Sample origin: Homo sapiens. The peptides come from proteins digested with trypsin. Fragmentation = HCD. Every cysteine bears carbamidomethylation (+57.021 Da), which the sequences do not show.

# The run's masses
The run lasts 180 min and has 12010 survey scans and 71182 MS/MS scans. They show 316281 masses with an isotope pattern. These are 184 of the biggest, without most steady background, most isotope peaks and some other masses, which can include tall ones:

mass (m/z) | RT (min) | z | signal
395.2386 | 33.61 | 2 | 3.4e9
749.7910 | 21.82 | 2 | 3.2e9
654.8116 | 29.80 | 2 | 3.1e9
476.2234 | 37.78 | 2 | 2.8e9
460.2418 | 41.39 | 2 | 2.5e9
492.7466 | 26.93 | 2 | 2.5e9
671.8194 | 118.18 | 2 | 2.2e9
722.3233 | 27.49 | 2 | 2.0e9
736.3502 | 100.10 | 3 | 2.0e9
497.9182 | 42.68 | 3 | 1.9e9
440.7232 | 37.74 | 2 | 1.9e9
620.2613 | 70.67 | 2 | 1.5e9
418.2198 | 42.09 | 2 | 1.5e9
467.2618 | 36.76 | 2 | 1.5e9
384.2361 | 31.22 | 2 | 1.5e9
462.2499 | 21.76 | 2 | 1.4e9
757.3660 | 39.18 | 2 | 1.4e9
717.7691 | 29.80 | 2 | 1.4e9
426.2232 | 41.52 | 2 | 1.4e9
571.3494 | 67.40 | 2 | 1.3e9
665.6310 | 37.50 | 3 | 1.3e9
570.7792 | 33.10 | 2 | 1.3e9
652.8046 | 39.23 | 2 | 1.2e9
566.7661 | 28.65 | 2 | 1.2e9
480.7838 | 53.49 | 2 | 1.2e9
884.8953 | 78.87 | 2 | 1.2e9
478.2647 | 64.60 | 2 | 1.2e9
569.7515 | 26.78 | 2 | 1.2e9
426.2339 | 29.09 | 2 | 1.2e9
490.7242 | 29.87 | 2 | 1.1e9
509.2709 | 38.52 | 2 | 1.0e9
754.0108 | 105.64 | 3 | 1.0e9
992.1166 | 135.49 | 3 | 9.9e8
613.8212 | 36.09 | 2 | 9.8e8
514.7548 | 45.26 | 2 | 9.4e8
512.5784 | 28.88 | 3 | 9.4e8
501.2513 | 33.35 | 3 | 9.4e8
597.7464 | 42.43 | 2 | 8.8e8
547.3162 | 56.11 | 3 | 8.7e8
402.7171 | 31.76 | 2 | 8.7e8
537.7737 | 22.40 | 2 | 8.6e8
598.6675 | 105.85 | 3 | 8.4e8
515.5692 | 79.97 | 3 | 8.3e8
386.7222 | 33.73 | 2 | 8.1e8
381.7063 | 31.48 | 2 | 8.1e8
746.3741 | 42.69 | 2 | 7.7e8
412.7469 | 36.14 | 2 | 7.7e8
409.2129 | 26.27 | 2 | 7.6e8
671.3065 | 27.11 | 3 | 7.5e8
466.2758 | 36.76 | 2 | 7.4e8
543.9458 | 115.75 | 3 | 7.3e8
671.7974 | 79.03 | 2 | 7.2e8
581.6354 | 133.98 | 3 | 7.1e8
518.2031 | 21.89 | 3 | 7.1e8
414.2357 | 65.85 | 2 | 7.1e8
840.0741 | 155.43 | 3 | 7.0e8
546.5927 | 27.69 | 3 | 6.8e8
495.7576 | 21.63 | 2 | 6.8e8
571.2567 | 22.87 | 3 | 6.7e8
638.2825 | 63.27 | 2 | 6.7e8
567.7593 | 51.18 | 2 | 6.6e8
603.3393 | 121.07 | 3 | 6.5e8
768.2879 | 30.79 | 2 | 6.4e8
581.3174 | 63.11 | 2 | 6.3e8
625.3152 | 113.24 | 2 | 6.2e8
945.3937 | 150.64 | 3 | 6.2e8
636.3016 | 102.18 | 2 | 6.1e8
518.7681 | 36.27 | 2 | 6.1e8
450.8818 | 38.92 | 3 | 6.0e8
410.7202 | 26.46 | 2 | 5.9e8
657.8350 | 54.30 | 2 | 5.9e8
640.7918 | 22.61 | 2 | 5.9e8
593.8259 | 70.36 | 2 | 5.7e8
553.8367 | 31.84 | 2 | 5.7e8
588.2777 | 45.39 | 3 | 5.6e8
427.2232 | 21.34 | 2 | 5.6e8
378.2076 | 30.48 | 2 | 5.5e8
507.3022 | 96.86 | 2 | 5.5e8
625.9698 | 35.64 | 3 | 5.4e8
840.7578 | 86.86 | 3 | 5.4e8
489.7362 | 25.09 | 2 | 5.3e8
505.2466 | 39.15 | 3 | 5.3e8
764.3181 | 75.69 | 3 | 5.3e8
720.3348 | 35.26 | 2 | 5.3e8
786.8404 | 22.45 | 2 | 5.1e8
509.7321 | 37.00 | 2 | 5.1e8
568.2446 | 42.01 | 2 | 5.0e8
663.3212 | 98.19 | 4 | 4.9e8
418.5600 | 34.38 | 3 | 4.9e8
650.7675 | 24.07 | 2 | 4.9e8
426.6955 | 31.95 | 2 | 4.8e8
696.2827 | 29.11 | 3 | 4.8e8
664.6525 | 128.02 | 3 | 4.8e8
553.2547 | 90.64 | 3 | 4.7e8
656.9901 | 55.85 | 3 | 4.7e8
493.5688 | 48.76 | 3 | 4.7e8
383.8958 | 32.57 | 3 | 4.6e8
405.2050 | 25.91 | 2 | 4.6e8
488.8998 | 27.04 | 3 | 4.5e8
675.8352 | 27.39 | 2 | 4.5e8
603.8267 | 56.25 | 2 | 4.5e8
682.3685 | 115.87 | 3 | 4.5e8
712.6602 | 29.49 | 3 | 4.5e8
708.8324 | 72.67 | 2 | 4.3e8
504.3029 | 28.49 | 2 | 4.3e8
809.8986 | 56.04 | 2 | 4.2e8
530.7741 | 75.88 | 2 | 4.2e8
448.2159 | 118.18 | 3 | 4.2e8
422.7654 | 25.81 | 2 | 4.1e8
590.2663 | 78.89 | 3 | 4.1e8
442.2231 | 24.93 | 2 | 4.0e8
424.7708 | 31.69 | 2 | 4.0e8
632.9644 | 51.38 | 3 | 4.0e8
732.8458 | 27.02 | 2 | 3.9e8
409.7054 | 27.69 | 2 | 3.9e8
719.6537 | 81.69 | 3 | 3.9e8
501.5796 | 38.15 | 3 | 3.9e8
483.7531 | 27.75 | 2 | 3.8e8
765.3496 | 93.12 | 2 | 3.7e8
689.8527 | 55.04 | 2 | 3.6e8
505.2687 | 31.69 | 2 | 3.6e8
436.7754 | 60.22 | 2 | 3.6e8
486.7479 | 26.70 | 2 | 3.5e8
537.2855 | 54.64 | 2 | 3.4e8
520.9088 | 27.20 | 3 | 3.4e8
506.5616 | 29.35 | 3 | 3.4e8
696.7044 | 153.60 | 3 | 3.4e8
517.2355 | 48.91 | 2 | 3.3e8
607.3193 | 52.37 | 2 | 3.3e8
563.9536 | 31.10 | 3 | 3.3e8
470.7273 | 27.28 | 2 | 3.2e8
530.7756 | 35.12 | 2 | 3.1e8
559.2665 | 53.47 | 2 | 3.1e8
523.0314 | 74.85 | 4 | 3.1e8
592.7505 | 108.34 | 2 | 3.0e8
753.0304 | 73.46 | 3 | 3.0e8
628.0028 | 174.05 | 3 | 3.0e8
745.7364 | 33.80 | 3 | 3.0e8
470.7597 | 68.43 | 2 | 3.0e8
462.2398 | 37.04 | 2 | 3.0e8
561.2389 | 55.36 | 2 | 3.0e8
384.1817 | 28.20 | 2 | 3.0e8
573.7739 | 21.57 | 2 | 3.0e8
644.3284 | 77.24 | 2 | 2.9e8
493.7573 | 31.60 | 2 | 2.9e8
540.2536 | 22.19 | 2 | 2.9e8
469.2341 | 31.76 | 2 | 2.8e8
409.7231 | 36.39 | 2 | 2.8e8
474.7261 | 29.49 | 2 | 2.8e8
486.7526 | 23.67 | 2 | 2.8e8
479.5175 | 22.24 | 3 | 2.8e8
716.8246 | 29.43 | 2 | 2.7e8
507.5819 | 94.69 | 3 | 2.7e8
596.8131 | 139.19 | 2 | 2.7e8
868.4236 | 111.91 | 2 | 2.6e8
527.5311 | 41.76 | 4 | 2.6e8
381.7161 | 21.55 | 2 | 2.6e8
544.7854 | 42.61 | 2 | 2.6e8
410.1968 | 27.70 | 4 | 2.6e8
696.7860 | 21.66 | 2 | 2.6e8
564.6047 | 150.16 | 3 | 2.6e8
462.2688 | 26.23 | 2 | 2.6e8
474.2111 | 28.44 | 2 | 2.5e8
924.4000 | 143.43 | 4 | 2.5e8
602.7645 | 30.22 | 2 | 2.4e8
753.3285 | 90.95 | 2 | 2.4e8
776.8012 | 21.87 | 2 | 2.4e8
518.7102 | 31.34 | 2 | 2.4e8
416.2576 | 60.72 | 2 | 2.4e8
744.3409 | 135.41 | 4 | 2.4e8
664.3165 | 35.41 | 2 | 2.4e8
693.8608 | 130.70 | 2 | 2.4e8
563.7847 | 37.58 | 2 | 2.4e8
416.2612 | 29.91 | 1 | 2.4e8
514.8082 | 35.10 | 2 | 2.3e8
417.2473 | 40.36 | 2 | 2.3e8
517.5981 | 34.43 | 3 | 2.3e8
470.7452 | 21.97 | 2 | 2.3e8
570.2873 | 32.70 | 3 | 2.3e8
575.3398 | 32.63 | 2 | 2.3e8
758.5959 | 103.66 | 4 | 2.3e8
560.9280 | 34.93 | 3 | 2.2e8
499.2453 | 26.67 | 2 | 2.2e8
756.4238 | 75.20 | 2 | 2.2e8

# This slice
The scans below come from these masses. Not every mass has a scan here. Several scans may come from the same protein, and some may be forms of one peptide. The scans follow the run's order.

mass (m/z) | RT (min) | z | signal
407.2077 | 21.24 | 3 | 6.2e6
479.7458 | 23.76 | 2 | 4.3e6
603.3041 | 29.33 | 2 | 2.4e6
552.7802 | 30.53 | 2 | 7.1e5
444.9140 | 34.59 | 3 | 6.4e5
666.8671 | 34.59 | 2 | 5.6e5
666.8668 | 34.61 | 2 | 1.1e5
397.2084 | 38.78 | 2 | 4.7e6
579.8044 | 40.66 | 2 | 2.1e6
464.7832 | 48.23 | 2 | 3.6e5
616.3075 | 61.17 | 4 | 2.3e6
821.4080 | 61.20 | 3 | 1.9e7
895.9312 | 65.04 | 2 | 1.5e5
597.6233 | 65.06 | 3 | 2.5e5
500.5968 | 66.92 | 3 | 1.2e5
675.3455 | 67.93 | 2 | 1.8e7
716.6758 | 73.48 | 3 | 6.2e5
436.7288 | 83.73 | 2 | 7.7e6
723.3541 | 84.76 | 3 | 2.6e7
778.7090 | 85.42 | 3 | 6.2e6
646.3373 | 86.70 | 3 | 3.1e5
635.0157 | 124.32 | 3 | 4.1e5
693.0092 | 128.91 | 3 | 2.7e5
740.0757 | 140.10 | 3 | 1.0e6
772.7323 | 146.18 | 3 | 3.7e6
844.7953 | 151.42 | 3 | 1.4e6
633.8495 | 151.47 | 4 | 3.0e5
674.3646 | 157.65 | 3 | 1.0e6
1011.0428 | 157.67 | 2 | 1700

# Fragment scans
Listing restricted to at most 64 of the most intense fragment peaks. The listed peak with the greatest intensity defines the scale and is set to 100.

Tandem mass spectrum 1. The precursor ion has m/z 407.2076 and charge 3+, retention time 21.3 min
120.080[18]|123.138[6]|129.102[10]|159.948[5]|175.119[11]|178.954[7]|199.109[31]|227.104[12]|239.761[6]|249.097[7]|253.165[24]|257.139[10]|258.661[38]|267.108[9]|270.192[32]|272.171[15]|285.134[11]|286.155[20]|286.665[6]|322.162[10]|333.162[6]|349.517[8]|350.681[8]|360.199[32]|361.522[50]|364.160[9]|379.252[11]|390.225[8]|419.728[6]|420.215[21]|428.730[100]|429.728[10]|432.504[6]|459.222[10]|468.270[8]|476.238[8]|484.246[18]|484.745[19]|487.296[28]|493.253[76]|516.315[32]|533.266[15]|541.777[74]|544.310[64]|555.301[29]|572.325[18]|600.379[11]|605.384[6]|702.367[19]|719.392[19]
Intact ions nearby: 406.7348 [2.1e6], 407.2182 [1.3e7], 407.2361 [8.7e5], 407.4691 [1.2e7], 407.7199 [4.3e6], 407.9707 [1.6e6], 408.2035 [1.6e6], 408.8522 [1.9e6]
Assignments: [(175.119, "y1"), (272.171, "y2"), (572.325, "y5"), (286.665, "y5++"), (719.392, "y6"), (360.199, "y6++"), (428.730, "y7++"), (286.155, "y7+++"), (493.253, "y8++"), (541.777, "y9++"), (361.522, "y9+++"), (364.160, "b3"), (468.270, "y4-NH3"), (555.301, "y5-NH3"), (702.367, "y6-NH3"), (419.728, "y7-H2O++"), (420.215, "y7-NH3++"), (484.246, "y8-H2O++"), (533.266, "y9-NH3++"), (199.109, "int. PE-CO"), (227.104, "int. PE"), (249.097, "int. EH-H2O"), (257.139, "int. HF-CO"), (267.108, "int. EH"), (285.134, "int. HF"), (120.080, "imm(F)"), (484.745, "y8-H2O++ 13C")]
Hits:
#1 HPEHFSGRPR | secure, 99%
Source protein: Fibronectin (FN1, P02751)

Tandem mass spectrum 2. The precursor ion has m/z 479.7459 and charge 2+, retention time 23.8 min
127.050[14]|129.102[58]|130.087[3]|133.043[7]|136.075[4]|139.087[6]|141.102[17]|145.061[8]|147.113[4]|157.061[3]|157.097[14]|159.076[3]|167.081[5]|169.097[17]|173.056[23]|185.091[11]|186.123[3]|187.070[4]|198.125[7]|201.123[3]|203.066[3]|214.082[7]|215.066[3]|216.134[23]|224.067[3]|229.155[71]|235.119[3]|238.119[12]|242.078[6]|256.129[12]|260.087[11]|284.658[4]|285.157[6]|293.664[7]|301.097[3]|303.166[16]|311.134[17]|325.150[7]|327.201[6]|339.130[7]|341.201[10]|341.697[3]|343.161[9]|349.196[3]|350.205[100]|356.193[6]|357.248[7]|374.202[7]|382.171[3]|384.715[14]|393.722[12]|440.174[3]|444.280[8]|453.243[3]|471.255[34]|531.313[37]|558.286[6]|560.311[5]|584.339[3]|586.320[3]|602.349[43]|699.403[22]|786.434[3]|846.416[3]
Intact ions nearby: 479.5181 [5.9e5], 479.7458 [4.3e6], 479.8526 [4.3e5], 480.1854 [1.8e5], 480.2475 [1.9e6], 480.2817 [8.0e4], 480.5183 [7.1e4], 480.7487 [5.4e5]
Assignments: [(229.155, "y2"), (357.248, "y3"), (444.280, "y4"), (531.313, "y5"), (602.349, "y6"), (699.403, "y7"), (350.205, "y7++"), (786.434, "y8"), (393.722, "y8++"), (173.056, "b2"), (260.087, "b3"), (584.339, "y6-H2O"), (341.201, "y7-H2O++"), (384.715, "y8-H2O++"), (242.078, "b3-H2O"), (339.130, "b4-H2O"), (145.061, "a2"), (141.102, "int. PA-CO"), (157.097, "int. SP-CO"), (159.076, "int. AS"), (167.081, "int. SP-H2O"), (169.097, "int. PA"), (185.091, "int. SP"), (198.125, "int. SK-H2O"), (203.066, "int. DS"), (216.134, "int. SK"), (238.119, "int. SPA-H2O"), (256.129, "int. SPA"), (285.157, "int. SSK-H2O"), (303.166, "int. SSK"), (343.161, "int. SPAS"), (374.202, "int. ASSK"), (471.255, "int. PASSK")]
Hits:
#1 GDSPASSKPI | secure, 99%
Source protein: Fibronectin (FN1, P02751)

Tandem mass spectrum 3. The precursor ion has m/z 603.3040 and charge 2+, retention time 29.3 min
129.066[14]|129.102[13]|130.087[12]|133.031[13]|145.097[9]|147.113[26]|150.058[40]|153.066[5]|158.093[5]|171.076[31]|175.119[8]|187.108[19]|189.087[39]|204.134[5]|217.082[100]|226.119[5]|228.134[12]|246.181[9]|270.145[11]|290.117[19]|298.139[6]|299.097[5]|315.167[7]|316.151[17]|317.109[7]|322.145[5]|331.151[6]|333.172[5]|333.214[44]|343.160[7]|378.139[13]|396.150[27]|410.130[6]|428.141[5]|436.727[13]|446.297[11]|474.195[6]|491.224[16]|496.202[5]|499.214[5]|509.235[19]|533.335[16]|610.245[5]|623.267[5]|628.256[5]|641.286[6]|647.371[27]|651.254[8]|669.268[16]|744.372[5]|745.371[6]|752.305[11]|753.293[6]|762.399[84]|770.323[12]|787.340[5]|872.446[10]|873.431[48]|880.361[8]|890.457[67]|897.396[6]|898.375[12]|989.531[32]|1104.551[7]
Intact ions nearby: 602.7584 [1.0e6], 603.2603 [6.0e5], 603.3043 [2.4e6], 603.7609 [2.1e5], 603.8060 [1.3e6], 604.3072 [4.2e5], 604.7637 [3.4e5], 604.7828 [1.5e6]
Assignments: [(147.113, "y1"), (246.181, "y2"), (333.214, "y3"), (446.297, "y4"), (647.371, "y6"), (762.399, "y7"), (890.457, "y8"), (989.531, "y9"), (1104.551, "y10"), (217.082, "b2"), (316.151, "b3"), (129.102, "y1-H2O"), (130.087, "y1-NH3"), (745.371, "y7-NH3"), (872.446, "y8-H2O"), (873.431, "y8-NH3"), (436.727, "y8-H2O++"), (298.139, "b3-H2O"), (189.087, "a2"), (187.108, "int. SV"), (228.134, "int. VQ"), (299.097, "int. DNS-H2O"), (315.167, "int. NSI"), (317.109, "int. DNS"), (343.160, "int. DVQ")]
Hits:
#1 TDVQDNSISVK | secure, 99%
Source protein: Fibronectin (FN1, P02751)

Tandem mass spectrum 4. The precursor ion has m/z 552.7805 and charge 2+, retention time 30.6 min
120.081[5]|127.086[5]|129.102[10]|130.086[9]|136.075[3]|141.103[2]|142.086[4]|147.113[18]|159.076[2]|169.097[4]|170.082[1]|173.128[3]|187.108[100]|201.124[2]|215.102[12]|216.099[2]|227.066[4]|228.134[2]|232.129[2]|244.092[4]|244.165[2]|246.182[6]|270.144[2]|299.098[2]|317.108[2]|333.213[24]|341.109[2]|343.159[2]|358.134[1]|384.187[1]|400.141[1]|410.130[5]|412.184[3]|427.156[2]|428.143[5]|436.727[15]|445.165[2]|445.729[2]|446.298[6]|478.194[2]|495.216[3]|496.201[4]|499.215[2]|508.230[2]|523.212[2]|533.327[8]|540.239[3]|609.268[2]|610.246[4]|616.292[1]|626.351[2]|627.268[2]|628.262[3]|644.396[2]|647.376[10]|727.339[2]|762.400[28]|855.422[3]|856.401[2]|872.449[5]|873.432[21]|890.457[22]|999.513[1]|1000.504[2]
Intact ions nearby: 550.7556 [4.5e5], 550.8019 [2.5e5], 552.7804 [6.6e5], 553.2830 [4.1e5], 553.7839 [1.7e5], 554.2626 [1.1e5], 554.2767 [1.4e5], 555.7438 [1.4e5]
Compared with scan 3, the neutral mass is about 101.05 Da lighter. Shared peaks include that scan's y1, y2, y3, y4, y6, y7 and y8. Moved by the same mass: that scan's b3 to 215.102 (b2 here).
Assignments: [(147.113, "y1"), (246.182, "y2"), (333.213, "y3"), (446.298, "y4"), (533.327, "y5"), (647.376, "y6"), (762.400, "y7"), (890.457, "y8"), (445.729, "y8++"), (215.102, "b2"), (343.159, "b3"), (129.102, "y1-H2O"), (130.086, "y1-NH3"), (872.449, "y8-H2O"), (873.432, "y8-NH3"), (436.727, "y8-H2O++"), (187.108, "a2"), (173.128, "int. SI-CO"), (201.124, "int. SI"), (216.099, "int. QD-CO"), (228.134, "int. VQ"), (244.092, "int. QD"), (299.098, "int. DNS-H2O"), (317.108, "int. DNS"), (358.134, "int. QDN"), (445.165, "int. QDNS")]
Hits:
#1 DVQDNSISVK | secure, 99%
Source protein: Fibronectin (FN1, P02751)

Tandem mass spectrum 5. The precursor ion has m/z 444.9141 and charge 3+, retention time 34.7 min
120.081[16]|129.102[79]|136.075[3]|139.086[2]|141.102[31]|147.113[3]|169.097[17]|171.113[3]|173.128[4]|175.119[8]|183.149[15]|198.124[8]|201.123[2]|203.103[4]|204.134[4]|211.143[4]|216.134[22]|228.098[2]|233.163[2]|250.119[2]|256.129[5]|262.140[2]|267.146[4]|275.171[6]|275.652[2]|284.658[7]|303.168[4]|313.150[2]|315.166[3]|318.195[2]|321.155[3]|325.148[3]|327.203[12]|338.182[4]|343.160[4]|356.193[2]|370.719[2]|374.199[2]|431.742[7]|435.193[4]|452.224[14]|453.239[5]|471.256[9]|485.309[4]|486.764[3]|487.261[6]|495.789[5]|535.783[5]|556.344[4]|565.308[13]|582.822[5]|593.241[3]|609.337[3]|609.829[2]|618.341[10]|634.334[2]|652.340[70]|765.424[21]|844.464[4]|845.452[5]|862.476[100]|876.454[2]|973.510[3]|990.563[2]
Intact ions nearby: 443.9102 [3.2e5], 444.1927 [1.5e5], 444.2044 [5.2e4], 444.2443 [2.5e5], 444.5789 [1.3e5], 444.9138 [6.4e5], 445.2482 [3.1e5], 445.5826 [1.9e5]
Assignments: [(175.119, "y1"), (338.182, "y2"), (452.224, "y3"), (565.308, "y4"), (652.340, "y5"), (765.424, "y6"), (862.476, "y7"), (431.742, "y7++"), (990.563, "y8"), (495.789, "y8++"), (582.822, "y10++"), (618.341, "y11++"), (169.097, "b2"), (256.129, "b3"), (343.160, "b4"), (471.256, "b5"), (284.658, "b6++"), (321.155, "y2-NH3"), (435.193, "y3-NH3"), (634.334, "y5-H2O"), (844.464, "y7-H2O"), (845.452, "y7-NH3"), (609.337, "y11-H2O++"), (609.829, "y11-NH3++"), (325.148, "b4-H2O"), (275.652, "b6-H2O++"), (141.102, "a2"), (315.166, "a4"), (173.128, "int. IS-CO"), (183.149, "int. PI-CO"), (198.124, "int. SK-H2O"), (201.123, "int. IS"), (211.143, "int. PI"), (216.134, "int. SK"), (303.168, "int. SSK"), (136.075, "imm(Y)")]
Hits:
#1 PASSKPISINYR | secure, 99%
Source protein: Fibronectin (FN1, P02751)

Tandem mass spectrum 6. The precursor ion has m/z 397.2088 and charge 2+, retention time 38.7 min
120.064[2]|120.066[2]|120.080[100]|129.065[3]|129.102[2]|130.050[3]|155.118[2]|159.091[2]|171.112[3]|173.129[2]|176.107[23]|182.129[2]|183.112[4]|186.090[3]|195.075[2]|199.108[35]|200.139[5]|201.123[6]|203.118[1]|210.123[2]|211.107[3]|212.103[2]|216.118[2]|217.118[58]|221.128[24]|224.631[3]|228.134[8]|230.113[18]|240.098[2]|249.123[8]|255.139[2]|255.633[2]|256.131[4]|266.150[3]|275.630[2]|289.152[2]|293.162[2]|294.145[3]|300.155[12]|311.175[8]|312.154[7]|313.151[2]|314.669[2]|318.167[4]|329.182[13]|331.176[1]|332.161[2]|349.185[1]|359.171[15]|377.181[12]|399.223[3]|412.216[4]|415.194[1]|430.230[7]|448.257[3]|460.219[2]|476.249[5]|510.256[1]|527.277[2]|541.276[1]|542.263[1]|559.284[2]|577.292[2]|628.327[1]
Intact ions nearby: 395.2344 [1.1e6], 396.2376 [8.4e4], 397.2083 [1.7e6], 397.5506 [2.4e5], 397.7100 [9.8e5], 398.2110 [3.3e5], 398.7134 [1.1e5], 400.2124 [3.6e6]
Assignments: [(120.066, "y1"), (217.118, "y2"), (318.167, "y3"), (249.123, "b2"), (377.181, "b3"), (476.249, "b4"), (577.292, "b5"), (199.108, "y2-H2O"), (300.155, "y3-H2O"), (399.223, "y4-H2O"), (527.277, "y5-H2O"), (628.327, "y6-H2O"), (359.171, "b3-H2O"), (559.284, "b5-H2O"), (221.128, "a2"), (349.185, "a3"), (448.257, "a4"), (173.129, "int. VT-CO"), (183.112, "int. VT-H2O"), (200.139, "int. QV-CO"), (201.123, "int. VT"), (212.103, "int. TQ-H2O"), (228.134, "int. QV"), (230.113, "int. TQ"), (329.182, "int. TQV"), (430.230, "int. TQVT"), (120.080, "imm(F)")]
Hits:
#1 FTQVTPT | probable, 95%
Source protein: Fibronectin (FN1, P02751)

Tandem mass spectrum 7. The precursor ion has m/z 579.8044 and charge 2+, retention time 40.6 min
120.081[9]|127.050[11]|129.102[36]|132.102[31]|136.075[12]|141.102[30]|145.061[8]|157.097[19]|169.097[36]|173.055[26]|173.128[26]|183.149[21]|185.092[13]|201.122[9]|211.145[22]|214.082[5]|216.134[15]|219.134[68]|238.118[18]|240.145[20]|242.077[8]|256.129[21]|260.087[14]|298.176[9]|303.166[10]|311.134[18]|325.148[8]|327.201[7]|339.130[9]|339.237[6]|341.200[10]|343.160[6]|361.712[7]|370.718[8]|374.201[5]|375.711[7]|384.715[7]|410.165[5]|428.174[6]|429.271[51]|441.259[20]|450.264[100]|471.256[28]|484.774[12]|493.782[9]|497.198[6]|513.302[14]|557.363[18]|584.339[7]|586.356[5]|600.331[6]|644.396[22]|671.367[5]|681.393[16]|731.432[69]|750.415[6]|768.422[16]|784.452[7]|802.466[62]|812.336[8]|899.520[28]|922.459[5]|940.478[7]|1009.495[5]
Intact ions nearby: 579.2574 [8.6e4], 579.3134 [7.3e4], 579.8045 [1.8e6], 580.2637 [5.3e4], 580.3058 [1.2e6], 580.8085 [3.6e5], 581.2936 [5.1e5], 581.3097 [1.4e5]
Against scan 2, the neutral mass is about 200.12 Da heavier. The peaks in common include scan 2's b2 and b3. Moved by the same mass: that scan's y2 to 429.271 (y4 here), y3 to 557.363 (y5 here), y4 to 644.396 (y6 here), y5 to 731.432 (y7 here), y6 to 802.466 (y8 here).
Assignments: [(132.102, "y1"), (219.134, "y2"), (429.271, "y4"), (557.363, "y5"), (644.396, "y6"), (731.432, "y7"), (802.466, "y8"), (899.520, "y9"), (450.264, "y9++"), (493.782, "y10++"), (173.055, "b2"), (260.087, "b3"), (428.174, "b5"), (940.478, "b10"), (201.122, "y2-H2O"), (784.452, "y8-H2O"), (441.259, "y9-H2O++"), (484.774, "y10-H2O++"), (242.077, "b3-H2O"), (339.130, "b4-H2O"), (410.165, "b5-H2O"), (497.198, "b6-H2O"), (922.459, "b10-H2O"), (1009.495, "b11-H2O"), (145.061, "a2"), (141.102, "int. PA-CO"), (157.097, "int. SP-CO"), (169.097, "int. PA"), (183.149, "int. PI-CO"), (185.092, "int. SP"), (211.145, "int. PI"), (216.134, "int. SK"), (238.118, "int. SPA-H2O"), (256.129, "int. SPA"), (298.176, "int. PIS"), (303.166, "int. SSK"), (339.237, "int. KPI"), (343.160, "int. SPAS"), (374.201, "int. ASSK"), (471.256, "int. PASSK")]
Hits:
#1 GDSPASSKPISI | secure, 99%
Source protein: Fibronectin (FN1, P02751)

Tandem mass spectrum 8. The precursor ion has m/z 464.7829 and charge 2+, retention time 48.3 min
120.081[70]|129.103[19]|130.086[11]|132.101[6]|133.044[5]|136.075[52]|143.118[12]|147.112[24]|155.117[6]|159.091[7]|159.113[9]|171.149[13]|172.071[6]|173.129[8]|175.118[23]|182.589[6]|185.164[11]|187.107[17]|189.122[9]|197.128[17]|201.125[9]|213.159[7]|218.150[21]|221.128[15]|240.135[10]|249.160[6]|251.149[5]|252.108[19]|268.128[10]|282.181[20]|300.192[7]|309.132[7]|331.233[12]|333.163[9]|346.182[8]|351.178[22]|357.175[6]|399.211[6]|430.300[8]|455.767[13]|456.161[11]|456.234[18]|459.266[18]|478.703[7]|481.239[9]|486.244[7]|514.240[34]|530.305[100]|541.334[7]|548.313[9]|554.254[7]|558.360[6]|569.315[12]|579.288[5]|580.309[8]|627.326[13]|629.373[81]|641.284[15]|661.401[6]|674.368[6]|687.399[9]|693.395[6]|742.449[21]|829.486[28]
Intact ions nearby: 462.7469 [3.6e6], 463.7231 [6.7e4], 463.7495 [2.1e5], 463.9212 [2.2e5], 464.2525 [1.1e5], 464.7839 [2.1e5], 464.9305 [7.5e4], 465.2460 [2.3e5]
Assignments: [(175.118, "y1"), (346.182, "y3"), (459.266, "y4"), (530.305, "y5"), (629.373, "y6"), (742.449, "y7"), (829.486, "y8"), (187.107, "b2"), (300.192, "b3"), (282.181, "b3-H2O"), (159.113, "a2")]
Hits:
#1 VSIVALNGR | secure, 99%
Source protein: Fibronectin (FN1, P02751)

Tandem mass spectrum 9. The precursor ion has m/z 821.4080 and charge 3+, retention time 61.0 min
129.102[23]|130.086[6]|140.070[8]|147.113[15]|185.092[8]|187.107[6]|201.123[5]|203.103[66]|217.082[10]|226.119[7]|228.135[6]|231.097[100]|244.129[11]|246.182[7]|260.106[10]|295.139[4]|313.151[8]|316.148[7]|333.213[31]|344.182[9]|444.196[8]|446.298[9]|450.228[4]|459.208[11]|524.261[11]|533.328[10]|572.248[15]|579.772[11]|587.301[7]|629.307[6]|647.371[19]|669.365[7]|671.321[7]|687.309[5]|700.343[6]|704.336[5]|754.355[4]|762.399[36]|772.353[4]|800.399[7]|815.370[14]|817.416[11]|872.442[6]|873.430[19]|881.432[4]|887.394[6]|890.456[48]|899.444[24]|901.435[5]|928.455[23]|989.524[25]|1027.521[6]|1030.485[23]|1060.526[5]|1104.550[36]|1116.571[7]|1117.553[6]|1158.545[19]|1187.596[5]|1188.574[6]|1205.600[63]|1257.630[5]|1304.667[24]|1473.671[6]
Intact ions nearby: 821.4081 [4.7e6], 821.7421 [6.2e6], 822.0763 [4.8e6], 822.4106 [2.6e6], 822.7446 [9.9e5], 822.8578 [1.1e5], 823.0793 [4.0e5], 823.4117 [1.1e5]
Relative to scan 3, this peptide measures about 1256.61 Da heavier. Shared peaks include scan 3's y2, y3, y4, y6, y7, y8, y9 and y10.
Assignments: [(147.113, "y1"), (246.182, "y2"), (333.213, "y3"), (446.298, "y4"), (533.328, "y5"), (647.371, "y6"), (762.399, "y7"), (890.456, "y8"), (989.524, "y9"), (1104.550, "y10"), (1205.600, "y11"), (1304.667, "y12"), (1116.571, "y20++"), (231.097, "b2"), (344.182, "b3"), (459.208, "b4"), (587.301, "b5"), (899.444, "b8"), (450.228, "b8++"), (1030.485, "b9"), (1158.545, "b10"), (579.772, "b10++"), (629.307, "b11++"), (129.102, "y1-H2O"), (130.086, "y1-NH3"), (872.442, "y8-H2O"), (873.430, "y8-NH3"), (1187.596, "y11-H2O"), (1188.574, "y11-NH3"), (754.355, "b7-NH3"), (881.432, "b8-H2O"), (671.321, "b12-NH3++"), (203.103, "a2"), (185.092, "int. PS"), (187.107, "int. SV"), (201.123, "int. VT"), (217.082, "int. TD"), (228.135, "int. QV"), (244.129, "int. DK"), (260.106, "int. QM"), (295.139, "int. PSQ-H2O"), (313.151, "int. PSQ"), (316.148, "int. VTD"), (572.248, "int. PSQMQ")]
Hits:
#1 TEIDKPSQMQVTDVQDNSISVK | secure, 99%
Source protein: Fibronectin (FN1, P02751)

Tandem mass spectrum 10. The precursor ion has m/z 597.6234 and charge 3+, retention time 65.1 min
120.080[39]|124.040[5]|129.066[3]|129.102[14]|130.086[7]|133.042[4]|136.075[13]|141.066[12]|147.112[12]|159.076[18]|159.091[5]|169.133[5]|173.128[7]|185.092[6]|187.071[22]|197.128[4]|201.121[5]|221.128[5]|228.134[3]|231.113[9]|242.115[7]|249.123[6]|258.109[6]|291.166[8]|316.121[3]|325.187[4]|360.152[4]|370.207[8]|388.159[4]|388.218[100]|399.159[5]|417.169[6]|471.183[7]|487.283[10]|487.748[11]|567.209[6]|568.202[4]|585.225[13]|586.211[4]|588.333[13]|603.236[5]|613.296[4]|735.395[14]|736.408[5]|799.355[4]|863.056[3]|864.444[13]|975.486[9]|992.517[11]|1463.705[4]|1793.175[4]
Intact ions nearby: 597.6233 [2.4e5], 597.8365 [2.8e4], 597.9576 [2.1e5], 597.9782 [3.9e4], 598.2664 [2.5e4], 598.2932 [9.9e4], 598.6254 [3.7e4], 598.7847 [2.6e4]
Assignments: [(147.112, "y1"), (291.166, "y3"), (388.218, "y4"), (487.283, "y5"), (588.333, "y6"), (735.395, "y7"), (864.444, "y8"), (187.071, "b2"), (603.236, "b7"), (799.355, "b9"), (129.102, "y1-H2O"), (130.086, "y1-NH3"), (370.207, "y4-H2O"), (975.486, "y9-NH3"), (487.748, "y9-H2O++"), (585.225, "b7-H2O"), (586.211, "b7-NH3"), (159.076, "a2"), (169.133, "int. PV-CO"), (173.128, "int. TV-CO"), (185.092, "int. SP"), (197.128, "int. PV"), (201.121, "int. TV"), (221.128, "int. FT-CO"), (228.134, "int. VQ"), (231.113, "int. FT-H2O"), (249.123, "int. FT"), (258.109, "int. QE"), (325.187, "int. PVQ"), (120.080, "imm(F)")]
Hits:
#1 GETGGNSPVQEFTVPGSK | secure, 99%
Source protein: Fibronectin (FN1, P02751)

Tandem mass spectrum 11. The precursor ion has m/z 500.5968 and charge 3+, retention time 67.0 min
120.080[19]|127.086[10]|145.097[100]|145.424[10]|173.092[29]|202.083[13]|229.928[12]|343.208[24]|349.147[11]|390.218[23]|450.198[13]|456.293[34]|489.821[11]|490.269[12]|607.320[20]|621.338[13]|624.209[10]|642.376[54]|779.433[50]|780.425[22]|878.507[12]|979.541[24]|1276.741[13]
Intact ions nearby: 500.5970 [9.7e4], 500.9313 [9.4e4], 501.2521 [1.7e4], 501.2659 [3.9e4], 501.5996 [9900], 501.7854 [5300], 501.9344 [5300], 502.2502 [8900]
Assignments: [(343.208, "y3"), (456.293, "y4"), (642.376, "y5"), (779.433, "y6"), (390.218, "y6++"), (878.507, "y7"), (979.541, "y8"), (490.269, "y8++"), (607.320, "y10++"), (173.092, "b2"), (145.097, "a2"), (202.083, "int. NS"), (349.147, "int. NSF"), (450.198, "int. NSFT"), (120.080, "imm(F)")]
Hits:
#1 TANSFTVHWIAPR | secure, 99%
Source protein: Fibronectin (FN1, P02751)

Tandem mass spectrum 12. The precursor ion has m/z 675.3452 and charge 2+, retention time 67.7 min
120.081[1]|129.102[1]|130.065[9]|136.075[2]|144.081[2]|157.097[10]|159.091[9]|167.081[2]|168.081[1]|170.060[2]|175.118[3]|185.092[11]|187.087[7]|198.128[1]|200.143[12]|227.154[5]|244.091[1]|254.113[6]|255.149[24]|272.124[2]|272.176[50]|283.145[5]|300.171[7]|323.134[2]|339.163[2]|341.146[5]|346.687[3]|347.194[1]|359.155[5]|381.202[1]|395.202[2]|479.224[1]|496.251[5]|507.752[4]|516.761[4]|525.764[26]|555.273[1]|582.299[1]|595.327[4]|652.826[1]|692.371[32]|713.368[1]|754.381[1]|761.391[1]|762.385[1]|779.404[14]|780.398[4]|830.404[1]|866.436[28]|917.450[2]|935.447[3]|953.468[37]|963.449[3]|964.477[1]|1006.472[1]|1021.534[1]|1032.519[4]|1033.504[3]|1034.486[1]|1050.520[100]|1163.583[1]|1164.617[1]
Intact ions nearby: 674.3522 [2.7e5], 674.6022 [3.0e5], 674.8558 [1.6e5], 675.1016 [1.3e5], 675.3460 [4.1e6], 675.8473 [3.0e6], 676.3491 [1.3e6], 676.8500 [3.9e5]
Assignments: [(175.118, "y1"), (395.202, "y3"), (496.251, "y4"), (692.371, "y6"), (346.687, "y6++"), (779.404, "y7"), (866.436, "y8"), (953.468, "y9"), (1050.520, "y10"), (525.764, "y10++"), (300.171, "b2"), (479.224, "y4-NH3"), (761.391, "y7-H2O"), (762.385, "y7-NH3"), (381.202, "y7-H2O++"), (1032.519, "y10-H2O"), (516.761, "y10-H2O++"), (272.176, "a2"), (157.097, "int. PS-CO"), (167.081, "int. PS-H2O"), (185.092, "int. PS"), (254.113, "int. PSS-H2O"), (272.124, "int. PSS"), (359.155, "int. PSSS"), (555.273, "int. PSSSPV"), (136.075, "imm(Y)"), (159.091, "imm(W)")]
Hits:
#1 WLPSSSPVTGYR | secure, 99%
Source protein: Fibronectin (FN1, P02751)

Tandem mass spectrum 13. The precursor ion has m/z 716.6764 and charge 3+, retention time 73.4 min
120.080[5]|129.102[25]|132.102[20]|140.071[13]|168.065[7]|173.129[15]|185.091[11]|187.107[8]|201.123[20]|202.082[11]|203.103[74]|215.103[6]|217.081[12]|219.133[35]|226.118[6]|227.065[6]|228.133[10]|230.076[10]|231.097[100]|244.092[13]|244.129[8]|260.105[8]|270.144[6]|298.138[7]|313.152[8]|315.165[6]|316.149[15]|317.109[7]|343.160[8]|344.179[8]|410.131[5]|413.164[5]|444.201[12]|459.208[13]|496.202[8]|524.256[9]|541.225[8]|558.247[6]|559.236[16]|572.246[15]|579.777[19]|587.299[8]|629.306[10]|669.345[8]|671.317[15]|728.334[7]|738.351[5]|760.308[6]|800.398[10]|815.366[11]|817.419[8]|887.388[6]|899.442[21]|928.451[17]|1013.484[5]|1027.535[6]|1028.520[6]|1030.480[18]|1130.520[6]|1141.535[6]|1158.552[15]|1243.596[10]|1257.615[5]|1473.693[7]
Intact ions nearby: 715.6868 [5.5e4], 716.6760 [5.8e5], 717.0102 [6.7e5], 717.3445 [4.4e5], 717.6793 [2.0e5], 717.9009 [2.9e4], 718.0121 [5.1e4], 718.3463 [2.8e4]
Relative to scan 9, the neutral mass is about 314.19 Da lighter. Shared peaks include that scan's b3, b4, b5, b8, b9, b10, b10++ and b11++. Moved by the same mass: that scan's y4 to 132.102 (y1 here), y5 to 219.133 (y2 here).
Assignments: [(132.102, "y1"), (219.133, "y2"), (231.097, "b2"), (344.179, "b3"), (459.208, "b4"), (587.299, "b5"), (899.442, "b8"), (1030.480, "b9"), (1158.552, "b10"), (579.777, "b10++"), (1257.615, "b11"), (629.306, "b11++"), (1473.693, "b13"), (201.123, "y2-H2O"), (315.165, "y3-H2O"), (316.149, "y3-NH3"), (558.247, "y5-H2O"), (559.236, "y5-NH3"), (1141.535, "b10-NH3"), (671.317, "b12-NH3++"), (728.334, "b13-H2O++"), (203.103, "a2"), (185.091, "int. PS"), (187.107, "int. DV-CO"), (202.082, "int. NS"), (215.103, "int. DV"), (217.081, "int. TD"), (228.133, "int. QV"), (230.076, "int. DN"), (244.092, "int. QD"), (244.129, "int. DK"), (260.105, "int. QM"), (313.152, "int. PSQ"), (317.109, "int. DNS"), (343.160, "int. DVQ"), (572.246, "int. PSQMQ")]
Hits:
#1 TEIDKPSQMQVTDVQDNSI | secure, 99%
Source protein: Fibronectin (FN1, P02751)

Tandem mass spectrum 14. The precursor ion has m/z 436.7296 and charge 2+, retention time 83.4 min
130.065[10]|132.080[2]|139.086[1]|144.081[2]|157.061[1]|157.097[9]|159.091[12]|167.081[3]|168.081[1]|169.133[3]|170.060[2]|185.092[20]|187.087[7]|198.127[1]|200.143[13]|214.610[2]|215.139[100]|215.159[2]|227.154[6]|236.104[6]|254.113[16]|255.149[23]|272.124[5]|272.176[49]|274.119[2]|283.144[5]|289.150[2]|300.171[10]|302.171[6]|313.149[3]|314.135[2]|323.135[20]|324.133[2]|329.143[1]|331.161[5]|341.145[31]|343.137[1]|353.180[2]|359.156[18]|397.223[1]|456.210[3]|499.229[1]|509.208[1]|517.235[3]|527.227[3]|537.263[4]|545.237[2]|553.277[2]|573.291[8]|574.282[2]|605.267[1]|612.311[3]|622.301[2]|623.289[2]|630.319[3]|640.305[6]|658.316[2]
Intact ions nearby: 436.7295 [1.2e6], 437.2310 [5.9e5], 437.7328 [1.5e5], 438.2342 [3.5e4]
Against scan 12, the neutral mass is about 477.23 Da lighter. Recurring here: scan 12's b2. Shifted by that mass: scan 12's y6 to 215.139 (y2 here), y7 to 302.171 (y3 here), y10 to 573.291 (y6 here).
Assignments: [(215.139, "y2"), (302.171, "y3"), (573.291, "y6"), (300.171, "b2"), (397.223, "b3"), (658.316, "b6"), (553.277, "b5-H2O"), (640.305, "b6-H2O"), (272.176, "a2"), (157.097, "int. PS-CO"), (167.081, "int. PS-H2O"), (185.092, "int. PS"), (254.113, "int. PSS-H2O"), (272.124, "int. PSS"), (359.156, "int. PSSS"), (456.210, "int. PSSSP"), (159.091, "imm(W)")]
Hits:
#1 WLPSSSPV | probable, 90%
Source protein: Fibronectin (FN1, P02751)

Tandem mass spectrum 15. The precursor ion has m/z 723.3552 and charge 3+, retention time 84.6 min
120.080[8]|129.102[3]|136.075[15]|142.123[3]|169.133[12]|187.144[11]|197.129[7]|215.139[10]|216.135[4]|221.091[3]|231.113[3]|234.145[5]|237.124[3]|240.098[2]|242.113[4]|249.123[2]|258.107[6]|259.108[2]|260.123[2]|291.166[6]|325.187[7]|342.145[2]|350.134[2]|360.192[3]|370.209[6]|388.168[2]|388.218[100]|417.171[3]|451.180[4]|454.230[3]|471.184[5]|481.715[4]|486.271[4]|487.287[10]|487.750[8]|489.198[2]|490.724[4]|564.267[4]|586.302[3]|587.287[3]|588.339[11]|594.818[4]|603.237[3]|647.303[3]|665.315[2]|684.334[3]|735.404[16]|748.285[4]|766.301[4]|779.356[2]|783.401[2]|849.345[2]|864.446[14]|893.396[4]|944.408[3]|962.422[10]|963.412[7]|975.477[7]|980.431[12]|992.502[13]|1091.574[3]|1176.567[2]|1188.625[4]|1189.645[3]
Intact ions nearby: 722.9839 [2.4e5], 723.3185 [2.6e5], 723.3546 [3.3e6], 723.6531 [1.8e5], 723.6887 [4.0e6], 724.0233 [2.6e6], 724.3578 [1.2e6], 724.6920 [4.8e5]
Compared with scan 10, the neutral mass is about 377.20 Da heavier. Shared peaks include that scan's y3, y4, y5, y6, y7 and y8. Moved by the same mass: that scan's b2 to 564.267 (b5 here), b7 to 980.431 (b10 here).
Assignments: [(234.145, "y2"), (291.166, "y3"), (388.218, "y4"), (487.287, "y5"), (588.339, "y6"), (735.404, "y7"), (864.446, "y8"), (992.502, "y9"), (1091.574, "y10"), (1188.625, "y11"), (594.818, "y11++"), (215.139, "b2"), (564.267, "b5"), (665.315, "b6"), (779.356, "b8"), (893.396, "b9"), (980.431, "b10"), (129.102, "y1-H2O"), (216.135, "y2-H2O"), (370.209, "y4-H2O"), (975.477, "y9-NH3"), (487.750, "y9-H2O++"), (586.302, "y11-NH3++"), (197.129, "b2-H2O"), (360.192, "b3-H2O"), (647.303, "b6-H2O"), (962.422, "b10-H2O"), (963.412, "b10-NH3"), (187.144, "a2"), (221.091, "int. YG"), (231.113, "int. FT-H2O"), (240.098, "int. QE-H2O"), (242.113, "int. PGS"), (249.123, "int. FT"), (258.107, "int. QE"), (325.187, "int. PVQ"), (350.134, "int. YGE"), (451.180, "int. TYGE"), (454.230, "int. PVQE"), (120.080, "imm(F)"), (136.075, "imm(Y)")]
Hits:
#1 ITYGETGGNSPVQEFTVPGSK | secure, 99%
Source protein: Fibronectin (FN1, P02751)

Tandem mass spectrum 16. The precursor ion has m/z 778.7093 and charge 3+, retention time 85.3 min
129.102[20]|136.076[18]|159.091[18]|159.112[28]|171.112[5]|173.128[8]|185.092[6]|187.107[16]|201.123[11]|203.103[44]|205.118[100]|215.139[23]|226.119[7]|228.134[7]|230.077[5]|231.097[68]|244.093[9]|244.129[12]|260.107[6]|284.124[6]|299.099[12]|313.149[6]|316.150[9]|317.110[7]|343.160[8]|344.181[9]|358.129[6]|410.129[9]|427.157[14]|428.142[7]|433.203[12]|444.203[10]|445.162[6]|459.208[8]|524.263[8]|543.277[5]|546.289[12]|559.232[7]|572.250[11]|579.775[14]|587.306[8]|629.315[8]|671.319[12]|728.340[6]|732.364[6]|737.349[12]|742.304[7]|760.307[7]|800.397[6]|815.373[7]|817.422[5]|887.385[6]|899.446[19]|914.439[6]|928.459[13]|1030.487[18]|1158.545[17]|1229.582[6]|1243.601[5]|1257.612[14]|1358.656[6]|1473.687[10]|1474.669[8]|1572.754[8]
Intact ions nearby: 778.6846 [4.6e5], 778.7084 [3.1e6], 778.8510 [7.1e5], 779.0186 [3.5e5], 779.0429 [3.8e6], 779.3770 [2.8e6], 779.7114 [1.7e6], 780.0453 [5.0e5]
Relative to scan 9, the neutral mass is about 128.10 Da lighter. Recurring here: that scan's b3, b4, b5, b8, b9, b10, b10++ and b11++. Shifted by that mass: scan 9's y3 to 205.118 (y2 here).
Assignments: [(205.118, "y2"), (231.097, "b2"), (344.181, "b3"), (459.208, "b4"), (587.306, "b5"), (899.446, "b8"), (1030.487, "b9"), (1158.545, "b10"), (579.775, "b10++"), (1257.612, "b11"), (629.315, "b11++"), (1358.656, "b12"), (1473.687, "b13"), (737.349, "b13++"), (1572.754, "b14"), (187.107, "y2-H2O"), (671.319, "b12-NH3++"), (728.340, "b13-H2O++"), (203.103, "a2"), (173.128, "int. VT-CO"), (185.092, "int. PS"), (201.123, "int. VT"), (228.134, "int. QV"), (230.077, "int. DN"), (244.093, "int. QD"), (244.129, "int. DK"), (260.107, "int. QM"), (299.099, "int. DNS-H2O"), (313.149, "int. PSQ"), (316.150, "int. VTD"), (317.110, "int. DNS"), (343.160, "int. DVQ"), (572.250, "int. PSQMQ")]
Hits:
#1 TEIDKPSQMQVTDVQDNSISV | secure, 99%
Source protein: Fibronectin (FN1, P02751)

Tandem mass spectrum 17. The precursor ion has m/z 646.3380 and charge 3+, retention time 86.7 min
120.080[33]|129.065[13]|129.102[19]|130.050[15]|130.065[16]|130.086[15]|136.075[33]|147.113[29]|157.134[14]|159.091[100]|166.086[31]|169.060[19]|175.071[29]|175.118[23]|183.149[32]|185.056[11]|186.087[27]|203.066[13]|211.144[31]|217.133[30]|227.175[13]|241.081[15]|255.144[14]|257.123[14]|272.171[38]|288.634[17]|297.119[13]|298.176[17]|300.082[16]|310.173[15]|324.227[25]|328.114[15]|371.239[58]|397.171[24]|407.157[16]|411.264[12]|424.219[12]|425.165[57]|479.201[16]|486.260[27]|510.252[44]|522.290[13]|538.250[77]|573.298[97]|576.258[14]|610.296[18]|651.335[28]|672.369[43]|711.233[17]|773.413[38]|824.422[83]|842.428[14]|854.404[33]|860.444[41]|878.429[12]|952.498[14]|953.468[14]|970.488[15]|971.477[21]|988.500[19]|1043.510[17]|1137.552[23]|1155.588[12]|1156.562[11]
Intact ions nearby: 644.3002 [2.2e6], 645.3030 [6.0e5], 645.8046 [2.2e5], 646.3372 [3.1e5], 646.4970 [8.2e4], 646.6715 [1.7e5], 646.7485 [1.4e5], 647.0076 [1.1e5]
Assignments: [(175.118, "y1"), (272.171, "y2"), (371.239, "y3"), (573.298, "y5"), (672.369, "y6"), (773.413, "y7"), (860.444, "y8"), (988.500, "y9"), (328.114, "b3"), (425.165, "b4"), (538.250, "b5"), (651.335, "b6"), (255.144, "y2-NH3"), (842.428, "y8-H2O"), (970.488, "y9-H2O"), (971.477, "y9-NH3"), (1156.562, "y11-NH3"), (241.081, "b2-H2O"), (407.157, "b4-H2O"), (397.171, "a4"), (510.252, "a5"), (175.071, "int. SD-CO"), (183.149, "int. PL-CO"), (185.056, "int. SD-H2O"), (186.087, "int. GQ"), (203.066, "int. SD"), (211.144, "int. PL"), (227.175, "int. LL"), (257.123, "int. QQ"), (324.227, "int. PLL")]
Hits:
#1 EES(-18.01)PLLIGQQSTVSDVPR | outside chance, 35%
#2 EE(-18.01)SPLLIGQQSTVSDVPR | outside chance, 25%
#3 E(-18.01)ESPLLIGQQSTVSDVPR | outside chance, 20%
#4 something else | outside chance, 20%
Localization is not certain.
Source protein: Fibronectin (FN1, P02751)

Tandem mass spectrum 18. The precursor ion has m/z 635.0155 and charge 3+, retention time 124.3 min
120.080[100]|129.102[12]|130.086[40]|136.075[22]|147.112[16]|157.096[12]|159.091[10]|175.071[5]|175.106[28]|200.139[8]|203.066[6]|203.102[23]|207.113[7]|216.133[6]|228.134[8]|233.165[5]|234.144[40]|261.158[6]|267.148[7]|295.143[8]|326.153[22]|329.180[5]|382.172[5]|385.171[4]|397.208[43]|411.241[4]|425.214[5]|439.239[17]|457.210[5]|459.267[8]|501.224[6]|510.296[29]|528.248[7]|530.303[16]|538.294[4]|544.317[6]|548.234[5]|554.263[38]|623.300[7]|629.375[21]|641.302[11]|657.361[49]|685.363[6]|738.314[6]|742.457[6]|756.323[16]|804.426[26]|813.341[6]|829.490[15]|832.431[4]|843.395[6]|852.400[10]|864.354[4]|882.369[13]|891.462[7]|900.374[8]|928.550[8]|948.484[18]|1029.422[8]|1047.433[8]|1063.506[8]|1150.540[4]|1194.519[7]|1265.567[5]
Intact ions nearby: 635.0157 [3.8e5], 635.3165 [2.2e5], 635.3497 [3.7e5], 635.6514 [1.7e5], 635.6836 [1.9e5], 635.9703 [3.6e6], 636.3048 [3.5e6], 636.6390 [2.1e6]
Against scan 8, this peptide measures about 974.47 Da heavier. The peaks in common include that scan's y4, y5, y6, y7 and y8.
Assignments: [(459.267, "y4"), (530.303, "y5"), (629.375, "y6"), (742.457, "y7"), (829.490, "y8"), (928.550, "y9"), (228.134, "b2"), (329.180, "b3"), (200.139, "a2"), (136.075, "imm(Y)")]
Hits:
#1 NLTPGTEYVVSIVALNGR | probable, 90%
Source protein: Fibronectin (FN1, P02751)

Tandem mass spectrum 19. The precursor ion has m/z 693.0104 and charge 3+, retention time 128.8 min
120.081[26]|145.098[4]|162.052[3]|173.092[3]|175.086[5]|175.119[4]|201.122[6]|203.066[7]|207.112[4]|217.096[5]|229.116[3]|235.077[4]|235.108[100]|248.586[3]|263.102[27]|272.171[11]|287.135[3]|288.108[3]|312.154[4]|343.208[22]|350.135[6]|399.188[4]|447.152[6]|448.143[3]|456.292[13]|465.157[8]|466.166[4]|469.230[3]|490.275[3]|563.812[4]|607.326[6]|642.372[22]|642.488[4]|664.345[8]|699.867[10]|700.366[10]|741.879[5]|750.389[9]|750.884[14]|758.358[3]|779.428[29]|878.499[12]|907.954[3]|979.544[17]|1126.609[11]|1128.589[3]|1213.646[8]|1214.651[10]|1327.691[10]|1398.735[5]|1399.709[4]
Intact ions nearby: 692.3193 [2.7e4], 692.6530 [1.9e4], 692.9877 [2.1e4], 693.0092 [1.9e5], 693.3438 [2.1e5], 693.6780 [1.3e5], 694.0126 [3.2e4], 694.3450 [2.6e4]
Compared with scan 11, the neutral mass is about 577.24 Da heavier. Recurring here: scan 11's y3, y4, y5, y6, y7, y8, y8++ and y10++.
Assignments: [(175.119, "y1"), (272.171, "y2"), (343.208, "y3"), (456.292, "y4"), (642.372, "y5"), (779.428, "y6"), (878.499, "y7"), (979.544, "y8"), (490.275, "y8++"), (1126.609, "y9"), (563.812, "y9++"), (1213.646, "y10"), (607.326, "y10++"), (1327.691, "y11"), (664.345, "y11++"), (1398.735, "y12"), (699.867, "y12++"), (750.389, "y13++"), (907.954, "y16++"), (263.102, "b2"), (350.135, "b3"), (465.157, "b4"), (741.879, "y13-NH3++"), (447.152, "b4-H2O"), (235.108, "a2"), (145.098, "int. TA-CO"), (173.092, "int. TA"), (201.122, "int. TV"), (203.066, "int. SD"), (229.116, "int. DI"), (287.135, "int. TAN"), (120.081, "imm(F)"), (700.366, "y12++ 13C"), (750.884, "y13++ 13C"), (1214.651, "y10 13C")]
Hits:
#1 DFSDITANSFTVHWIAPR | secure, 99%
Source protein: Fibronectin (FN1, P02751)

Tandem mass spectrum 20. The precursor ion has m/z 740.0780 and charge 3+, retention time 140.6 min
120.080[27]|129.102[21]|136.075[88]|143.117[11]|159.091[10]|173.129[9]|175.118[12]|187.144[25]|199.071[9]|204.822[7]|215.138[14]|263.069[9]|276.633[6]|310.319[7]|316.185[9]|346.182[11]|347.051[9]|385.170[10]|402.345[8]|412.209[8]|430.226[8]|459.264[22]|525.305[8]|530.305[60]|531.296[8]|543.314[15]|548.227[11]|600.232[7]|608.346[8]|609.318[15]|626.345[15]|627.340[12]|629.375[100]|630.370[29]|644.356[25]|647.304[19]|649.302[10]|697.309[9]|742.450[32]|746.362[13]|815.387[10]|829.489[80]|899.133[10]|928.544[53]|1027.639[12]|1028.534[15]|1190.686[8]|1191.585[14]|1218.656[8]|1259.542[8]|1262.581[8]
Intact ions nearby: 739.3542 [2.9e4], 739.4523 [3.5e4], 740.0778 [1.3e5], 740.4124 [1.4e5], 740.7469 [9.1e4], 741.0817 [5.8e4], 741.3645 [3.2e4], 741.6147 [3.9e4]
Compared with scan 18, this peptide measures about 315.19 Da heavier. Recurring here: scan 18's y4, y5, y6, y7, y8 and y9. Moved by the same mass: scan 18's b2 to 543.314 (b5 here), b3 to 644.356 (b6 here).
Assignments: [(175.118, "y1"), (346.182, "y3"), (459.264, "y4"), (530.305, "y5"), (629.375, "y6"), (742.450, "y7"), (829.489, "y8"), (928.544, "y9"), (1027.639, "y10"), (1190.686, "y11"), (215.138, "b2"), (316.185, "b3"), (430.226, "b4"), (543.314, "b5"), (644.356, "b6"), (1028.534, "b10"), (1191.585, "b11"), (525.305, "b5-H2O"), (626.345, "b6-H2O"), (627.340, "b6-NH3"), (187.144, "a2"), (385.170, "int. PGTE"), (647.304, "int. PGTEYV"), (136.075, "imm(Y)")]
Hits:
#1 TLTNLTPGTEYVVSIVALNGR | secure, 99%
Source protein: Fibronectin (FN1, P02751)

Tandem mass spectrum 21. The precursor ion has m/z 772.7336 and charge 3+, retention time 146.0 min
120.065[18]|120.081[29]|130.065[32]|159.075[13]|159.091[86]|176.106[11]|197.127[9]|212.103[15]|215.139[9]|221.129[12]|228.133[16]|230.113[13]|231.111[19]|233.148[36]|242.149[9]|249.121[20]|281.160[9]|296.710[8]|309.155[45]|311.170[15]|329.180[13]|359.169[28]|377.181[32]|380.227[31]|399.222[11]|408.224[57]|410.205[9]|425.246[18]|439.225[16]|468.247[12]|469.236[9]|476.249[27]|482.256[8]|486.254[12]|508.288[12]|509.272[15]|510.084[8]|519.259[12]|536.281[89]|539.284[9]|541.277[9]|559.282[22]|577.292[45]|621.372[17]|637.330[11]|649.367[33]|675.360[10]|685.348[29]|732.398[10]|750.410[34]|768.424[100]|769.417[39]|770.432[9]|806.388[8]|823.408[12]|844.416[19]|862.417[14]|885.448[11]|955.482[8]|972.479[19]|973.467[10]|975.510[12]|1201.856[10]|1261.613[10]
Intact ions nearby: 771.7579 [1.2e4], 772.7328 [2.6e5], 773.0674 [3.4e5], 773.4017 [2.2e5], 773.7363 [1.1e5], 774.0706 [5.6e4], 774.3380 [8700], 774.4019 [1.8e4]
Relative to scan 6, this peptide measures about 1522.78 Da heavier. Recurring here: scan 6's b2, b3, b4, b5 and y1.
Assignments: [(120.065, "y1"), (233.148, "y2"), (768.424, "y7"), (249.121, "b2"), (377.181, "b3"), (476.249, "b4"), (577.292, "b5"), (862.417, "b8"), (975.510, "b9"), (215.139, "y2-H2O"), (750.410, "y7-H2O"), (231.111, "b2-H2O"), (359.169, "b3-H2O"), (559.282, "b5-H2O"), (844.416, "b8-H2O"), (221.129, "a2"), (159.075, "int. SA"), (212.103, "int. PN"), (228.133, "int. QV"), (230.113, "int. TQ"), (242.149, "int. QL"), (309.155, "int. PPN"), (311.170, "int. PNV"), (329.180, "int. TQV"), (399.222, "int. VTPT"), (408.224, "int. PPNV"), (410.205, "int. TPPN"), (439.225, "int. PNVQ"), (486.254, "int. PTSLS"), (536.281, "int. PPNVQ"), (649.367, "int. PPNVQL"), (120.081, "imm(F)"), (159.091, "imm(W)")]
Hits:
#1 FTQVTPTSLSAQWTPPNVQLT | probable, 90%
Source protein: Fibronectin (FN1, P02751)

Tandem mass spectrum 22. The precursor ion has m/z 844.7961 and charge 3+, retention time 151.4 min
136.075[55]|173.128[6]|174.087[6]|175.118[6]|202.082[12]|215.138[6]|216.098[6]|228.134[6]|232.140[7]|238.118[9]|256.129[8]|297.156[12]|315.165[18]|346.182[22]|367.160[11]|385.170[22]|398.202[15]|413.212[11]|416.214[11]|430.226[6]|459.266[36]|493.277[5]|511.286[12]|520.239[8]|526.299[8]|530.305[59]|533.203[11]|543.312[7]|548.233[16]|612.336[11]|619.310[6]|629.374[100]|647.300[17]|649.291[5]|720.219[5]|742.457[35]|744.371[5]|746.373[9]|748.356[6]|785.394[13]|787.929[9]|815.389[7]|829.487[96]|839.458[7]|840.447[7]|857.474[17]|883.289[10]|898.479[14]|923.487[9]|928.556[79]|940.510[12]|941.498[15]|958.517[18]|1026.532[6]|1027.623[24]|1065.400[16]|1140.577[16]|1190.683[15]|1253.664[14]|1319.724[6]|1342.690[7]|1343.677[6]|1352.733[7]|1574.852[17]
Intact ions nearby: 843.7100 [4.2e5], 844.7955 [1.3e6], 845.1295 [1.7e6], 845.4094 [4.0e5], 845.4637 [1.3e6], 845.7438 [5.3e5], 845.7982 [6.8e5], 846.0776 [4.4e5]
Compared with scan 20, this peptide measures about 314.15 Da heavier. Recurring here: scan 20's y4, y5, y6, y7, y8, y9, y10 and y11. Shifted by that mass: that scan's b5 to 857.474 (b8 here), b6 to 958.517 (b9 here), b10 to 1342.690 (b13 here).
Assignments: [(175.118, "y1"), (232.140, "y2"), (346.182, "y3"), (459.266, "y4"), (530.305, "y5"), (629.374, "y6"), (742.457, "y7"), (829.487, "y8"), (928.556, "y9"), (1027.623, "y10"), (1190.683, "y11"), (1319.724, "y12"), (1574.852, "y15"), (787.929, "y15++"), (202.082, "b2"), (315.165, "b3"), (416.214, "b4"), (857.474, "b8"), (958.517, "b9"), (1342.690, "b13"), (297.156, "b3-H2O"), (398.202, "b4-H2O"), (511.286, "b5-H2O"), (612.336, "b6-H2O"), (839.458, "b8-H2O"), (840.447, "b8-NH3"), (940.510, "b9-H2O"), (941.498, "b9-NH3"), (174.087, "a2"), (215.138, "int. IT"), (216.098, "int. TN"), (228.134, "int. NL"), (238.118, "int. TPG-H2O"), (256.129, "int. TPG"), (385.170, "int. PGTE"), (430.226, "int. TLTN"), (548.233, "int. PGTEY"), (647.300, "int. PGTEYV"), (136.075, "imm(Y)")]
Hits:
#1 NSITLTNLTPGTEYVVSIVALNGR | secure, 99%
Source protein: Fibronectin (FN1, P02751)
Apparently also in the isolation window: M(+15.99)PCAEDYLSVVLNQLCVLHEK (3+), giving y3 413.212, y4 526.299, y6 785.394, b7 883.289, y7 898.479, y8 1026.532, y9 1140.577, y10 1253.664, y11 1352.733

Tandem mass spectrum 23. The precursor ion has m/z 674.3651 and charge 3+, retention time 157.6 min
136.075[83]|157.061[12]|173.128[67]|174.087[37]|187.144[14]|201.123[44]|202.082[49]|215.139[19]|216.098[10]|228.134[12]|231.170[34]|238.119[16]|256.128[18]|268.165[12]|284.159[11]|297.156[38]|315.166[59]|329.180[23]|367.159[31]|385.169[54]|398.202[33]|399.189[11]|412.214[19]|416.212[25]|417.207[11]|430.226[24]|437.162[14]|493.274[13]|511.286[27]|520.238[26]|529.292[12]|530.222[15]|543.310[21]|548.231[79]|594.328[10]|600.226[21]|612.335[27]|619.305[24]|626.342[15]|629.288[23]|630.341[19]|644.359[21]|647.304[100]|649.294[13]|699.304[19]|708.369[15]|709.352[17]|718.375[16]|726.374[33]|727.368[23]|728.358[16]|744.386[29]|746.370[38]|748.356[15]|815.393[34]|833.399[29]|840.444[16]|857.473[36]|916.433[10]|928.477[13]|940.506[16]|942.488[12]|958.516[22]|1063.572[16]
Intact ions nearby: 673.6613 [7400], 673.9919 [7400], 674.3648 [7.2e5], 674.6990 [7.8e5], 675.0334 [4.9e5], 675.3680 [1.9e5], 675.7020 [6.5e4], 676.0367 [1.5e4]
Relative to scan 22, this peptide measures about 511.29 Da lighter. Recurring here: that scan's b2, b3, b4, b8 and b9. Shifted by that mass: that scan's y7 to 231.170 (y2 here), y15 to 1063.572 (y10 here).
Assignments: [(231.170, "y2"), (1063.572, "y10"), (202.082, "b2"), (315.166, "b3"), (416.212, "b4"), (529.292, "b5"), (630.341, "b6"), (744.386, "b7"), (857.473, "b8"), (958.516, "b9"), (297.156, "b3-H2O"), (398.202, "b4-H2O"), (399.189, "b4-NH3"), (511.286, "b5-H2O"), (612.335, "b6-H2O"), (726.374, "b7-H2O"), (727.368, "b7-NH3"), (840.444, "b8-NH3"), (940.506, "b9-H2O"), (174.087, "a2"), (238.119, "int. TPG-H2O"), (256.128, "int. TPG"), (329.180, "int. LTN"), (385.169, "int. PGTE"), (430.226, "int. TLTN"), (548.231, "int. PGTEY"), (647.304, "int. PGTEYV"), (136.075, "imm(Y)")]
Hits:
#1 NSITLTNLTPGTEYVVSIV | secure, 99%
Source protein: Fibronectin (FN1, P02751)

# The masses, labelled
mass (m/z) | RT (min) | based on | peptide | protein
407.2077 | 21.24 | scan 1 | HPEHFSGRPR | FN1
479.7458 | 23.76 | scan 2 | GDSPASSKPI | FN1
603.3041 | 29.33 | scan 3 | TDVQDNSISVK | FN1
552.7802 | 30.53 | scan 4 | DVQDNSISVK | FN1
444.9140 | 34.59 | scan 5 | PASSKPISINYR | FN1
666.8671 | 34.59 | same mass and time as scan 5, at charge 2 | PASSKPISINYR | FN1
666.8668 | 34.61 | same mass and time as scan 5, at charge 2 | PASSKPISINYR | FN1
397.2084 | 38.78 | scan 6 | FTQVTPT | FN1
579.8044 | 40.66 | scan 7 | GDSPASSKPISI | FN1
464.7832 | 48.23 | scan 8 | VSIVALNGR | FN1
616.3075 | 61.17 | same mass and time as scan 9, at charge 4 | TEIDKPSQMQVTDVQDNSISVK | FN1
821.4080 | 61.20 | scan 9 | TEIDKPSQMQVTDVQDNSISVK | FN1
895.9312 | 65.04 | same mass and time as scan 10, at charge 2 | GETGGNSPVQEFTVPGSK | FN1
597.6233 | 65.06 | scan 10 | GETGGNSPVQEFTVPGSK | FN1
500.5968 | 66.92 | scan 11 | TANSFTVHWIAPR | FN1
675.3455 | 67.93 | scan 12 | WLPSSSPVTGYR | FN1
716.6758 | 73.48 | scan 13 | TEIDKPSQMQVTDVQDNSI | FN1
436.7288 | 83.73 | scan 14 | WLPSSSPV | FN1
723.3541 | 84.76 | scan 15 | ITYGETGGNSPVQEFTVPGSK | FN1
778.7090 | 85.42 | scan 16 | TEIDKPSQMQVTDVQDNSISV | FN1
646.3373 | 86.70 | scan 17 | EES(-18.01)PLLIGQQSTVSDVPR (site uncertain) | FN1
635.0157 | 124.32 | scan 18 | NLTPGTEYVVSIVALNGR | FN1
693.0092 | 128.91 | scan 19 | DFSDITANSFTVHWIAPR | FN1
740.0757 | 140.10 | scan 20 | TLTNLTPGTEYVVSIVALNGR | FN1
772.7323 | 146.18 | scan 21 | FTQVTPTSLSAQWTPPNVQLT | FN1
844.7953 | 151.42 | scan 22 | NSITLTNLTPGTEYVVSIVALNGR | FN1
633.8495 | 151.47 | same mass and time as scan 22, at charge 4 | NSITLTNLTPGTEYVVSIVALNGR | FN1
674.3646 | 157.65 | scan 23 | NSITLTNLTPGTEYVVSIV | FN1
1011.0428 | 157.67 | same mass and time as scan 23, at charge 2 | NSITLTNLTPGTEYVVSIV | FN1

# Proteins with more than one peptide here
- Scans 1, 2, 3, 4, 5, 6, 7, 8, 9, 10, 11, 12, 13, 14, 15, 16, 17, 18, 19, 20, 21, 22 and 23: 23 peptides of Fibronectin (FN1, P02751). These scans cover residues 1456-1473, 1484-1493, 1502-1543, 1571-1591, 1616-1664 and 1821-1841 of its 2477 residues.